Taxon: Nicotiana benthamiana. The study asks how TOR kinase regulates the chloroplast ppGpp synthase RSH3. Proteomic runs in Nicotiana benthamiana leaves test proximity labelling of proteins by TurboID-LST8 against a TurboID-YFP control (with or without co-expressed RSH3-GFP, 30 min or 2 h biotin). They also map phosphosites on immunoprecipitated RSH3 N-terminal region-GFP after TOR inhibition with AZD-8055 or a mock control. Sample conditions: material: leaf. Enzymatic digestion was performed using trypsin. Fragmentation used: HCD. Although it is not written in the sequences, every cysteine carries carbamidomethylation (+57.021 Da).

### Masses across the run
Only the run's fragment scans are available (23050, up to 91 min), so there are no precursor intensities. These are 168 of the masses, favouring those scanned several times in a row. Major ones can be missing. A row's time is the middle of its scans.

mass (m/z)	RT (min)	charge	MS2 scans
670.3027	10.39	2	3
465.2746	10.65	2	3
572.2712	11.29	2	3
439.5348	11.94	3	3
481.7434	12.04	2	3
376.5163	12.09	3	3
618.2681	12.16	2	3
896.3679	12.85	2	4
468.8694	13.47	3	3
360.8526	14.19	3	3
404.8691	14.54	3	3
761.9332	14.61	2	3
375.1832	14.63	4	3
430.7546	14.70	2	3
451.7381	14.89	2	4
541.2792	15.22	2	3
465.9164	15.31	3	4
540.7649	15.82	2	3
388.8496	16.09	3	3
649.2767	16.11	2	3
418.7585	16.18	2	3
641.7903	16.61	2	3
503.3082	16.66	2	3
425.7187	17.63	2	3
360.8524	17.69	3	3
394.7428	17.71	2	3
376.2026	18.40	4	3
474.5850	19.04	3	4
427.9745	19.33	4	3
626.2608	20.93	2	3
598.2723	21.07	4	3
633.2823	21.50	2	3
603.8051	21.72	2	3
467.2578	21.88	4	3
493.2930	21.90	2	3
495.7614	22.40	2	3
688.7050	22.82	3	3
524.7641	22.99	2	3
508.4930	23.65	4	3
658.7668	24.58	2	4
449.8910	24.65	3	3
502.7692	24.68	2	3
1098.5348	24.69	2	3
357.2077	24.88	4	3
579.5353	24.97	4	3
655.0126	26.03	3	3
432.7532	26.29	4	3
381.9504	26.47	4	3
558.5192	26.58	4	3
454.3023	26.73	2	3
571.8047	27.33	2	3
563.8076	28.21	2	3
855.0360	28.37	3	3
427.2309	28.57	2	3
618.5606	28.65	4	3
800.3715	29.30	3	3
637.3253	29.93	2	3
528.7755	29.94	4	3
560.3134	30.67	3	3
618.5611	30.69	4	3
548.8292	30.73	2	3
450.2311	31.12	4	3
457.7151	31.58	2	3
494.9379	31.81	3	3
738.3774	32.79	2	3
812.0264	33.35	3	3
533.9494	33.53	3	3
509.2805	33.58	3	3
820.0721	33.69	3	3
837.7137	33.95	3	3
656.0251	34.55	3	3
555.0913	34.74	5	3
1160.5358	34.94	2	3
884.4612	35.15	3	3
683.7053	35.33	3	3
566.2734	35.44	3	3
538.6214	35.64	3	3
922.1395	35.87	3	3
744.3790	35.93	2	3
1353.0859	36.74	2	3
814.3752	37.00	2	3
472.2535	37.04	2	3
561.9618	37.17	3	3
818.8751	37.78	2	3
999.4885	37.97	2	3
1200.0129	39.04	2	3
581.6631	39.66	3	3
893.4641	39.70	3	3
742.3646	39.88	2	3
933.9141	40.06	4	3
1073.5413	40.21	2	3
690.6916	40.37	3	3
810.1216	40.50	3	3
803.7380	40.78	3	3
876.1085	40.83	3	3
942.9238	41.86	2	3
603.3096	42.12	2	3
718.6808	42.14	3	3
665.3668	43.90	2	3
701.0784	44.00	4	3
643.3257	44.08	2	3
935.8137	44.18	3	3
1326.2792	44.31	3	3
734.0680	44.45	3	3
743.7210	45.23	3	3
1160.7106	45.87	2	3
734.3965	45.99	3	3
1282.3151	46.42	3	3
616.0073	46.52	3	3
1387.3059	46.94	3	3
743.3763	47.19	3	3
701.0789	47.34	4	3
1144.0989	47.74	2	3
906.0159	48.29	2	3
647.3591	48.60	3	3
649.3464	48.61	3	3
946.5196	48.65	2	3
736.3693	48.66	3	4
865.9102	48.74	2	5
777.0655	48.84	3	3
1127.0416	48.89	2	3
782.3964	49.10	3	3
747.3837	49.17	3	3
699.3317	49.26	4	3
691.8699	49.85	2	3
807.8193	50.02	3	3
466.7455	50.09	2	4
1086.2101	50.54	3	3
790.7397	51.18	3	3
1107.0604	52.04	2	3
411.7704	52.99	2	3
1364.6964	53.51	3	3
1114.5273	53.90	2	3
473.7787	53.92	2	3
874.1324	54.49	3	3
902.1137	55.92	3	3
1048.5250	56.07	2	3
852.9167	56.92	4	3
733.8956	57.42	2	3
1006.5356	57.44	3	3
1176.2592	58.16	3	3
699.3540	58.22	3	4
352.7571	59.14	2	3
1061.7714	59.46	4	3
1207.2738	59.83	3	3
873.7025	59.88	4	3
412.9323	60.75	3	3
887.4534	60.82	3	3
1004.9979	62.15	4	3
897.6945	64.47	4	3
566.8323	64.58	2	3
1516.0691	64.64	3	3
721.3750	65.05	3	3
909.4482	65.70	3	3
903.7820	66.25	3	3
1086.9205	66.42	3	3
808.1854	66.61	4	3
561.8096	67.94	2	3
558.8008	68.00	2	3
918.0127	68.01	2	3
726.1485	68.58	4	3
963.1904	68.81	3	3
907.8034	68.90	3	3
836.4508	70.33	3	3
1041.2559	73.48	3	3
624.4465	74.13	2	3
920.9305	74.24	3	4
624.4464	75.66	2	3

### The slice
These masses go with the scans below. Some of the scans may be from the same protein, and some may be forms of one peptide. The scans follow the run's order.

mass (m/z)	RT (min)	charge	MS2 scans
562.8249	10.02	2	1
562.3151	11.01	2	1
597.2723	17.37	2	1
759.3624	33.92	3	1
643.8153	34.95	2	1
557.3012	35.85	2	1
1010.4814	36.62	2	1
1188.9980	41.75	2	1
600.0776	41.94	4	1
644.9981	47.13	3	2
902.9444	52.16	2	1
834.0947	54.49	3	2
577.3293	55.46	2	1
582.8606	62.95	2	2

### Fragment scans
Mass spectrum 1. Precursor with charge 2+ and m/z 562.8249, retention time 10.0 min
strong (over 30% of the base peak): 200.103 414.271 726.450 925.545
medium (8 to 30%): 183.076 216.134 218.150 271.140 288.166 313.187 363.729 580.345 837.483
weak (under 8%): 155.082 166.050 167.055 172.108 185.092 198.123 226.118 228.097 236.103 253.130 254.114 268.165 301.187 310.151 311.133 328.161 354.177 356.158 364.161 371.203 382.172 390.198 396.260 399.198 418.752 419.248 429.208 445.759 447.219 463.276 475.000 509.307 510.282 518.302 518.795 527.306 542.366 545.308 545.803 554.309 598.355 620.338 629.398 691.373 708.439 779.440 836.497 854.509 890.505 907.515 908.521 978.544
Annotated peaks: y2 +AK at 218.150, y4 +PV at 414.271, b2 +SK at 216.134, b10 at 978.544, y4-H2O at 396.260, b2-H2O at 198.123, precursor-NH3²⁺ at 554.309
Proposed peptides:
1) SKGNVQPPVAK	0.90
Protein: Uncharacterized protein LOC104230815 (LOC104230815, A0A1U7WXH8, Nicotiana sylvestris)

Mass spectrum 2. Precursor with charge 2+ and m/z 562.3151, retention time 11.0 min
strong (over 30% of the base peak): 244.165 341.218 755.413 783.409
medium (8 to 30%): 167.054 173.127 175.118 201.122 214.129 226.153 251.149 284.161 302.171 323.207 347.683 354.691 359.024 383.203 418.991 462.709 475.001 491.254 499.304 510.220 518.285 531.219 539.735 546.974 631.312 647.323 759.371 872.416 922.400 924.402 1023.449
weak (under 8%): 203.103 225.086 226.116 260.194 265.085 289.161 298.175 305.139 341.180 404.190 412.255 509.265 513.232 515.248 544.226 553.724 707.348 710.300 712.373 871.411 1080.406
Annotated peaks: y2 +PK at 244.165, y3 +P at 341.218, y4 +A at 412.255, b2 +GR at 214.129, b8 at 712.373, b9 +A at 783.409, y2-H2O at 226.153, y3-H2O at 323.207, y6-NH3²⁺ at 284.161, b8-H2O²⁺ at 347.683, b9-H2O²⁺ at 383.203, a9 at 755.413, int ATAP at 341.180
Proposed peptides:
1) GRPAASATAPPK	0.90
Protein: Coatomer subunit delta (LOC104231067, A0A1U7WQT8, Nicotiana sylvestris)

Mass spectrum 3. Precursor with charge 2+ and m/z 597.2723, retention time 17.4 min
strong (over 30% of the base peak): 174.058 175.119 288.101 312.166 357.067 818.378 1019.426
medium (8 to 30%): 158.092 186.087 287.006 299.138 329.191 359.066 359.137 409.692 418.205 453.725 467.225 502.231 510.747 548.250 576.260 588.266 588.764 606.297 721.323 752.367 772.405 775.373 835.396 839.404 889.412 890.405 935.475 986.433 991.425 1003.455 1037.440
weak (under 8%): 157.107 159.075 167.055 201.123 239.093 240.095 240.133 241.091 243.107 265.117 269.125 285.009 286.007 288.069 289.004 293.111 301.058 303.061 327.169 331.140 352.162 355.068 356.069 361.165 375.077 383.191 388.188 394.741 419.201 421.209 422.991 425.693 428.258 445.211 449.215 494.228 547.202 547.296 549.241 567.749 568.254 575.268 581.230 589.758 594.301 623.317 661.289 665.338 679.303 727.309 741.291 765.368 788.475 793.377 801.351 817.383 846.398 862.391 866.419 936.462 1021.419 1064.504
Annotated peaks: y1 +R at 175.119, y3 +YE at 467.225, y4²⁺ +R at 312.166, y6 +PD at 835.396, y6²⁺ at 418.205, y7²⁺ +A at 453.725, y8²⁺ +N at 510.747, b1 +[+42.0106]-M at 174.058, b2 +N at 288.101, b3 +A at 359.137, b8 at 1019.426, y1-H2O at 157.107, y1-NH3 at 158.092, y3-H2O at 449.215, y4-NH3 at 606.297, y5-NH3 at 721.323, y5-NH3²⁺ at 361.165, y6-NH3 at 818.378, y6-NH3²⁺ at 409.692, y7-NH3 at 889.412, y7-NH3²⁺ at 445.211, y8-NH3 at 1003.455, y8-NH3²⁺ at 502.231, a3 at 331.140, a8 at 991.425, precursor-H2O²⁺ at 588.266, precursor-NH3²⁺ at 588.764, int NA at 186.087, int YE-CO at 265.117, int YE at 293.111, int PDRYE at 661.289
Proposed peptides:
1) [+42.0106]-MNAPDRYER	0.99
Protein: DNA-directed RNA polymerases II, IV and V subunit 11 isoform X1 (LOC104233037, A0A1U7WXJ7, Nicotiana sylvestris)

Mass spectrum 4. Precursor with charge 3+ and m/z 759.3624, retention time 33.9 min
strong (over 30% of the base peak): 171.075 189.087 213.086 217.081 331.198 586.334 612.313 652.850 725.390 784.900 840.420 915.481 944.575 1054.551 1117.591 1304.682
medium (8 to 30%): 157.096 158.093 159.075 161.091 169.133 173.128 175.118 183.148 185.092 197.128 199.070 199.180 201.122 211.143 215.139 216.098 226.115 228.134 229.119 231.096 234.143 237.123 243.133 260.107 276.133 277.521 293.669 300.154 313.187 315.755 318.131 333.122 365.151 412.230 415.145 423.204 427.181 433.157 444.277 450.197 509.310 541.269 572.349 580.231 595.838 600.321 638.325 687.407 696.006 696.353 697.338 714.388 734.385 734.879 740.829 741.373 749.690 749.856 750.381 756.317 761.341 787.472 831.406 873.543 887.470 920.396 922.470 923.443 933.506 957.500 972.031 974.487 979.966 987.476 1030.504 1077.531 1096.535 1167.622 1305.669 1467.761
Annotated peaks: y2 +SK at 234.143, y3 +P at 331.198, y4 +I at 444.277, y5 +Q at 572.349, y9²⁺ at 509.310, y12 +N[+0.9840]GD at 1304.682, y12²⁺ at 652.850, y13 +Y at 1467.761, y13²⁺ at 734.385, y14²⁺ +T at 784.900, y16²⁺ +FQ at 922.470, y17²⁺ +D at 979.966, y18²⁺ +T at 1030.504, b2 +TD at 217.081, b3 +T at 318.131, b4 +D at 433.157, b5 +F at 580.231, y3-H2O at 313.187, y3-H2O²⁺ at 157.096, y11-H2O²⁺ at 586.334, y15-NH3²⁺ at 840.420, b2-H2O at 199.070, b4-H2O at 415.145, a2 at 189.087, y13²⁺+i at 734.879
Proposed peptides:
1) TDTDFQTYN[+0.9840]GDGFKLQIPSK	0.95
Protein: Oxygen-evolving enhancer protein 2-2, chloroplastic (PSBP2, P18212, Nicotiana tabacum) (or a close relative)

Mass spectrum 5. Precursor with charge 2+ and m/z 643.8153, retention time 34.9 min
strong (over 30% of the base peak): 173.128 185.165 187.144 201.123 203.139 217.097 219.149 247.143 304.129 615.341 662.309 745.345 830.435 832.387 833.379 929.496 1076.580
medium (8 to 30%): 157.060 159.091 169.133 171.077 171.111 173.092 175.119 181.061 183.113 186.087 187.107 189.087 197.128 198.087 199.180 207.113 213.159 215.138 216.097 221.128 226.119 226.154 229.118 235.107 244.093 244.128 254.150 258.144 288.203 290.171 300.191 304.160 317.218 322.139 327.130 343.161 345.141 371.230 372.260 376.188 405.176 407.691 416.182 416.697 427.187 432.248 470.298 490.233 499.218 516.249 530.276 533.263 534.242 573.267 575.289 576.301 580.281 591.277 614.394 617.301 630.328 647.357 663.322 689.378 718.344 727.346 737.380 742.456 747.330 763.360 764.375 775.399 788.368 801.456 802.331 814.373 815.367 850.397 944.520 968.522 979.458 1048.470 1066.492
Annotated peaks: y2 +LA at 203.139, y3 +S at 290.171, b2 +FV at 247.143, b3 +E at 376.188, b4 +N at 490.233, b5 +T at 591.277, b6 +A at 662.309, b7 +T at 763.360, b8 +S at 850.397, b5-H2O at 573.267, b7-H2O at 745.345, b8-H2O at 832.387, b9-H2O at 979.458, b10-H2O at 1066.492, a2 at 219.149, int SFS-H2O at 304.129, int SFS at 322.139, int ENT-H2O at 327.130, int VEN at 343.161, int ENT at 345.141
Proposed peptides:
1) FVENTATSFSLA	0.99
Protein: Oxygen-evolving enhancer protein 2-2, chloroplastic (PSBP2, P18212, Nicotiana tabacum) (or a close relative)

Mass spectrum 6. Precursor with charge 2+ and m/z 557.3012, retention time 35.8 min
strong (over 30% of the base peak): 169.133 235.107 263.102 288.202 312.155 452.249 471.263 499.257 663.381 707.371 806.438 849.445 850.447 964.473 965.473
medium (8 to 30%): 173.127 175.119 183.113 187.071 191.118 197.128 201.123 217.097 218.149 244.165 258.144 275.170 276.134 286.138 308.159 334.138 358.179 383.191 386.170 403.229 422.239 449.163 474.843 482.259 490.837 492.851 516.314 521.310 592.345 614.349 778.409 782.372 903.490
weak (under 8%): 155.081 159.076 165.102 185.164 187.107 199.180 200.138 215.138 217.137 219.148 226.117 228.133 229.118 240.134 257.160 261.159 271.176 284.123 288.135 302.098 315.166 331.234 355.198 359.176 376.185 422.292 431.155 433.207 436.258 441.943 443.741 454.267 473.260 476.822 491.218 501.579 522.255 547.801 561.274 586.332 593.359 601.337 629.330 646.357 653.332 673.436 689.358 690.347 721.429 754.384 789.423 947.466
Annotated peaks: y2 +QK at 275.170, y3 +F at 422.239, y4 +V at 521.310, y5 +A at 592.345, y6 +D at 707.371, y7 +V at 806.438, y8 +P at 903.490, y8²⁺ at 452.249, b3 +[-17.0265]-QVP at 308.159, b5 +VD at 522.255, y2-H2O at 257.160, y2-NH3 at 258.144, y6-H2O at 689.358, y6-NH3 at 690.347, y8-NH3²⁺ at 443.741, a2 at 183.113, int VDA at 286.138, int PVD at 312.155, int PVDA at 383.191, int DAVF at 433.207, int PVDAV at 482.259, int PVDAVF at 629.330
Proposed peptides:
1) [-17.0265]-QVPVDAVFQK	0.99
Protein: 60S ribosomal protein L3 (LOC104234946, A0A1U7XIX1, Nicotiana sylvestris)
Likely interfering peptide: FDADFIDIR/2 at m/z 556.27, with y1 at 175.119, b2 at 263.102, y2 at 288.202, b3 at 334.138, y3 at 403.229, b4 at 449.163, y4 at 516.314, y5 at 663.381, y6 at 778.409, y7 at 849.445, y8 at 964.473

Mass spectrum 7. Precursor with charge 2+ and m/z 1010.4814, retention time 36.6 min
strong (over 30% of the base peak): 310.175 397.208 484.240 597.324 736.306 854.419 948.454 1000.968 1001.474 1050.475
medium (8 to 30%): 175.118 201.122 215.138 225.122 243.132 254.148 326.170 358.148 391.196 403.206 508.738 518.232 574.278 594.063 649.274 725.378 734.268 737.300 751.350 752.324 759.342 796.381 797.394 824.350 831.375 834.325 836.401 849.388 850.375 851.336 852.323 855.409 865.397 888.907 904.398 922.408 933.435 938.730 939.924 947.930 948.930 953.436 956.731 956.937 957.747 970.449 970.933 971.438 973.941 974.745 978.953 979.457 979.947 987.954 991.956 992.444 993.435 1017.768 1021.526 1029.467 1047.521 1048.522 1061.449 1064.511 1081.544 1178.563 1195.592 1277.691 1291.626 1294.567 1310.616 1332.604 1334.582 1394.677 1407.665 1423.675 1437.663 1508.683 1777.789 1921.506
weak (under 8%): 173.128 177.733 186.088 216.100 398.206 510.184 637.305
Annotated peaks: no assignments
Proposed peptides: no peptide assigned

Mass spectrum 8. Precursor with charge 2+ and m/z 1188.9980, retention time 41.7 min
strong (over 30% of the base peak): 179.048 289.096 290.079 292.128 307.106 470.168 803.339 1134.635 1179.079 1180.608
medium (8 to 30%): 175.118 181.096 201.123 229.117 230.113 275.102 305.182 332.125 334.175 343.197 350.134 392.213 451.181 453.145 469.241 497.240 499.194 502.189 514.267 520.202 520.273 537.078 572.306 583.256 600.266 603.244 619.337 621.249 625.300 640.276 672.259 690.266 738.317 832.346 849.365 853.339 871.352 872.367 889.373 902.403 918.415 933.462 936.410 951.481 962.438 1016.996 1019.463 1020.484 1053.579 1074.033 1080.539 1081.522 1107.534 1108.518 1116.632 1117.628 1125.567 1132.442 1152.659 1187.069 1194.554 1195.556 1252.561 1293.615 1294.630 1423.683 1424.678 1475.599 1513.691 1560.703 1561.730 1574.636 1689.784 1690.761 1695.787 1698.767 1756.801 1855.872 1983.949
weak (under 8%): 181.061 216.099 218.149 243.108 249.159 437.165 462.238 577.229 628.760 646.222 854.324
Annotated peaks: y1 +C at 179.048, y2 +Q at 307.106, y3 +Y at 470.168, y4 +L at 583.256, y5 +G at 640.276, y6 +Y at 803.339, y7 +V at 902.403, b3 +DSF at 350.134, b4 +S at 437.165, b11 at 1132.442, b14 +TNQ at 1475.599, b15 +V at 1574.636, y2-H2O at 289.096, y2-NH3 at 290.079, y3-NH3 at 453.145, b3-H2O at 332.125, b5-H2O at 520.202, b6-H2O at 621.249, b8-H2O at 871.352, int YGL at 334.175, int YGLY at 497.240
Proposed peptides:
1) DSFSTTSYGDATNQVYGLYQC	0.99
Protein: Cysteine-rich repeat secretory protein 55-like (LOC107827691, A0A1S4DAB9, Nicotiana tabacum)

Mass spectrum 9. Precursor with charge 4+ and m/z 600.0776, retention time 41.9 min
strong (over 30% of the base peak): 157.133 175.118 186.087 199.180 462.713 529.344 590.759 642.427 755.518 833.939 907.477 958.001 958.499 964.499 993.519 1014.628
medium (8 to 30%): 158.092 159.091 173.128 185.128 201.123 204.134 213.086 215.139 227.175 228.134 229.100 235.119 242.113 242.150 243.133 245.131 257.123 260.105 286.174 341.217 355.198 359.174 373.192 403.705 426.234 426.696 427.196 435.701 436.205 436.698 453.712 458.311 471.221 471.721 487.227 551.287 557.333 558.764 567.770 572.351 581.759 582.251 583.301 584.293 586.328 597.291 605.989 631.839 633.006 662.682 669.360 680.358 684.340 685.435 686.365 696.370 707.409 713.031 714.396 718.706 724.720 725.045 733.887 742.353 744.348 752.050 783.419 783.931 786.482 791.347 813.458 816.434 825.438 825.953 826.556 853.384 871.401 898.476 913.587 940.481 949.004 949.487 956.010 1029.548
Annotated peaks: y1 +R at 175.118, y5 at 572.351, y6 +I at 685.435, y7 +T at 786.482, y11²⁺ at 669.360, y12²⁺ +E at 733.887, y13²⁺ +V at 783.419, y14²⁺ +T at 833.939, y15²⁺ +F at 907.477, y16²⁺ +T at 958.001, y17²⁺ +A at 993.519, y17³⁺ at 662.682, y18³⁺ +A at 686.365, b2 +II at 227.175, b3 +N at 341.217, y1-NH3 at 158.092, y14-NH3²⁺ at 825.438, y15-H2O²⁺ at 898.476, y16-H2O²⁺ at 949.004, y16-NH3²⁺ at 949.487, a2 at 199.180, int NAA at 257.123, y16²⁺+i at 958.499
Proposed peptides:
1) IINAATFTVEREEHTIGNILR	0.99
Protein: DNA-directed RNA polymerases II, IV and V subunit 11 isoform X1 (LOC104233037, A0A1U7WXJ7, Nicotiana sylvestris)

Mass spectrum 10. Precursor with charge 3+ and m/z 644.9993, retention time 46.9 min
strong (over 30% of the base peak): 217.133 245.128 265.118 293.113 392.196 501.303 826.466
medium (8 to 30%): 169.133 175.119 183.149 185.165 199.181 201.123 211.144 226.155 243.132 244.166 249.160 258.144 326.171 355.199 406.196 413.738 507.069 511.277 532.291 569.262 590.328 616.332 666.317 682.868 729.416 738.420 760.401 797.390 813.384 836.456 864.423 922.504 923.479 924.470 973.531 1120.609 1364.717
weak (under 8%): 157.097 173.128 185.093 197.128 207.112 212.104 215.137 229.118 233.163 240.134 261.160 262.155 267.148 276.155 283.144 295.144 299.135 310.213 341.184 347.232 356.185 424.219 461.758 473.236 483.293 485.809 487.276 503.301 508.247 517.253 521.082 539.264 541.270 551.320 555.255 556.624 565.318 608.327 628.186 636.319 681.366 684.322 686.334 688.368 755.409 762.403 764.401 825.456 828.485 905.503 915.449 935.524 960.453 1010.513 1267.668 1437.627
Annotated peaks: y2 +EK at 276.155, y4 +PK at 501.303, y5 +D at 616.332, y6 +L at 729.416, y7 +P at 826.466, y7²⁺ at 413.738, y8 +F at 973.531, y8²⁺ at 487.276, y9 +F at 1120.609, y10 +F at 1267.668, y11 +P at 1364.717, y11²⁺ at 682.868, y12²⁺ +Y at 764.401, b2 +YE at 293.113, b3 +L at 406.196, b4 +Y at 569.262, b5 +P at 666.317, b6 +F at 813.384, b7 +F at 960.453, y2-H2O at 258.144, y4-H2O at 483.293, a2 at 265.118, a4 at 541.270, int PL-CO at 183.149, int LD-CO at 201.123, int PL at 211.144, int EL-CO at 215.137, int PF-CO at 217.133, int PK at 226.155, int LD at 229.118, int EL at 243.132, int PF at 245.128, int FF-CO at 267.148, int FF at 295.144, int PLD at 326.171, int DPK at 341.184, int PKE at 355.199, int PFF at 392.196, int PFFF at 539.264, int PLDPK at 551.320, int PFFFP at 636.319
Proposed peptides:
1) YELYPFFFPLDPKEK	0.99
Protein: Cysteine-rich repeat secretory protein 55-like (LOC107827691, A0A1S4DAB9, Nicotiana tabacum)

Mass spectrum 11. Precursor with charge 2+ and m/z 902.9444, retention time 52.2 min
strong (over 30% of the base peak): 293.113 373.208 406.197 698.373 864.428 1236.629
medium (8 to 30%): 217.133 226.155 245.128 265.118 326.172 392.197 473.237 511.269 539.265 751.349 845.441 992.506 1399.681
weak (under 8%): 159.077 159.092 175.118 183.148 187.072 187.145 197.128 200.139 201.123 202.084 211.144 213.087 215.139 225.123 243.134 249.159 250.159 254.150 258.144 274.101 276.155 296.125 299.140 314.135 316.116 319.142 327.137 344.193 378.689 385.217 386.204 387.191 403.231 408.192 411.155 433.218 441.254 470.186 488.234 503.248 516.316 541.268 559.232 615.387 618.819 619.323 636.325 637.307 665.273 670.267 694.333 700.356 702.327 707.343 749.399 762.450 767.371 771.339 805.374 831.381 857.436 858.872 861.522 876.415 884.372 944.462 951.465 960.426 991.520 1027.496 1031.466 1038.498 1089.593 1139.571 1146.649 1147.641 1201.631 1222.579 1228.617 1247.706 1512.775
Compared with scan 10, this peptide measures about 128.10 Da lighter. Recurring here: that scan's b2 and b3. Shifted by that mass: scan 10's y4 to 373.208 (y3 here), y5 to 488.234 (y4 here), y7 to 698.373 (y6 here), y8 to 845.441 (y7 here), y9 to 992.506 (y8 here).
Annotated peaks: y2 +KE at 276.155, y3 +P at 373.208, y4 +D at 488.234, y6 +PL at 698.373, y7 +F at 845.441, y8 +F at 992.506, y9 +F at 1139.571, y10 +P at 1236.629, y10²⁺ at 618.819, y11 +Y at 1399.681, y11²⁺ at 700.356, y12 +L at 1512.775, b2 +YE at 293.113, b3 +L at 406.197, y2-H2O at 258.144, a2 at 265.118, int PL-CO at 183.148, int PL at 211.144, int DP at 213.087, int EL-CO at 215.139, int PF-CO at 217.133, int EL-H2O at 225.123, int PK at 226.155, int EL at 243.134, int PF at 245.128, int PLD at 326.172, int PFF at 392.197, int YPF at 408.192, int FPLD at 473.237, int ELYP at 503.248, int PFFF at 539.265, int PFFFPL at 749.399, y10²⁺+i at 619.323
Proposed peptides:
1) YELYPFFFPLDPKE	0.99
Protein: Cysteine-rich repeat secretory protein 55-like (LOC107827691, A0A1S4DAB9, Nicotiana tabacum)

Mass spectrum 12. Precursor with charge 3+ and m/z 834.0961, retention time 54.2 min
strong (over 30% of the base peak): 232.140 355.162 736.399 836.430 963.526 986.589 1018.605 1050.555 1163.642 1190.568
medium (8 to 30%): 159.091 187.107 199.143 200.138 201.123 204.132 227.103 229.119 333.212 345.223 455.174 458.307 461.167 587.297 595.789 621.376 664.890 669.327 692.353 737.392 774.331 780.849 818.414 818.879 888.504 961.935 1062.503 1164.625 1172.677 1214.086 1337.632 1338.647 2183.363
Annotated peaks: y2 +GR at 232.140, y3 +L at 345.223, y4 +L at 458.307, y5 +Y at 621.376, y6 +D at 736.399, y8 +QV at 963.526, y9 +S at 1050.555, y10 +L at 1163.642, b6 at 692.353, b10 at 1062.503, b11 +Q at 1190.568, b11²⁺ at 595.789, b12 +F at 1337.632, b12²⁺ at 669.327, b8-H2O at 818.414, int SI at 201.123, int PE at 227.103, int PEQ at 355.162
Proposed peptides:
1) KSITDFGSPEQFLSQVDYLLGR	0.99
Protein: Oxygen-evolving enhancer protein 2-2, chloroplastic (PSBP2, P18212, Nicotiana tabacum) (or a close relative)

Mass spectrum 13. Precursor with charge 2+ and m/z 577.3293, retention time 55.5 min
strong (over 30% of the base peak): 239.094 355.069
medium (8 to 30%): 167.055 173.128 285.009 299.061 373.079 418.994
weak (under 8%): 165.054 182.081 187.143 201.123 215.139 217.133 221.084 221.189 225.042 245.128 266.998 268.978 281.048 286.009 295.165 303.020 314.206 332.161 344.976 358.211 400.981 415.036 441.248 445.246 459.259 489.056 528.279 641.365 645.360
Annotated peaks: y1 +Y at 182.081, y2 +L at 295.165, b2 +SI at 201.123, b3 +L at 314.206, b6 +SPF at 645.360, a2 at 173.128
Proposed peptides:
1) SILSPFLTLY	0.80
2) another sequence or form	0.20
Protein: Cysteine-rich repeat secretory protein 55-like (LOC107827691, A0A1S4DAB9, Nicotiana tabacum), if the peptide is right

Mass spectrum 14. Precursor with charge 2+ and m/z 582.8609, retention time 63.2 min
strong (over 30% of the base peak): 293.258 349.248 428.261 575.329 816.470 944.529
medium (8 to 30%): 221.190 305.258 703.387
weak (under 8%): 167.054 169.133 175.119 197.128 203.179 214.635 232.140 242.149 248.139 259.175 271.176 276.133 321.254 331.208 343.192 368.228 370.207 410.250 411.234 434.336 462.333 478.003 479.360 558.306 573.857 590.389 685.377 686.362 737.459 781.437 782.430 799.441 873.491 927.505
Annotated peaks: no assignments
Proposed peptides: unassigned

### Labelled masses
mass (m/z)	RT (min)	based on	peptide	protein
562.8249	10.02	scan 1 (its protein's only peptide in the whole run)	SKGNVQPPVAK	Uncharacterized protein LOC104230815 (A0A1U7WXH8) (rests on one peptide)
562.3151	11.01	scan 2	GRPAASATAPPK	Coatomer subunit delta (A0A1U7WQT8)
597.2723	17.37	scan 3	[+42.0106]-MNAPDRYER	DNA-directed RNA polymerases II, IV and V subunit 11 isoform X1 (A0A1U7WXJ7)
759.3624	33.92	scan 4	TDTDFQTYN[+0.9840]GDGFKLQIPSK	PSBP2 (or a close relative)
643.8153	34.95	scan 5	FVENTATSFSLA	PSBP2 (or a close relative)
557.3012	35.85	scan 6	[-17.0265]-QVPVDAVFQK	60S ribosomal protein L3 (A0A1U7XIX1)
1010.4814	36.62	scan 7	unknown	-
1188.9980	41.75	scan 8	DSFSTTSYGDATNQVYGLYQC	Cysteine-rich repeat secretory protein 55-like (A0A1S4DAB9)
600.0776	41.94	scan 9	IINAATFTVEREEHTIGNILR	DNA-directed RNA polymerases II, IV and V subunit 11 isoform X1 (A0A1U7WXJ7)
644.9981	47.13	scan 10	YELYPFFFPLDPKEK	Cysteine-rich repeat secretory protein 55-like (A0A1S4DAB9)
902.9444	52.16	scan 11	YELYPFFFPLDPKE	Cysteine-rich repeat secretory protein 55-like (A0A1S4DAB9)
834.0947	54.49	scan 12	KSITDFGSPEQFLSQVDYLLGR	PSBP2 (or a close relative)
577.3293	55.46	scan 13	SILSPFLTLY (uncertain)	Cysteine-rich repeat secretory protein 55-like (A0A1S4DAB9), if the peptide is right
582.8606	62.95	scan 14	unknown	-

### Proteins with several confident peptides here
- Scans 3 and 9: 2 peptides of DNA-directed RNA polymerases II, IV and V subunit 11 isoform X1 (LOC104233037, A0A1U7WXJ7, Nicotiana sylvestris). These scans cover residues 1-9 and 27-47 of its 116 residues.
- Scans 4, 5 and 12: 3 peptides of Oxygen-evolving enhancer protein 2-2, chloroplastic (PSBP2, P18212, Nicotiana tabacum). These scans cover residues 93-112, 148-169 and 254-265 of its 265 residues. Each could also come from a close relative.
- Scans 8, 10 and 11: 3 peptides of Cysteine-rich repeat secretory protein 55-like (LOC107827691, A0A1S4DAB9, Nicotiana tabacum). These scans cover residues 58-78 and 231-245 of its 261 residues. Scan 13 may belong here too.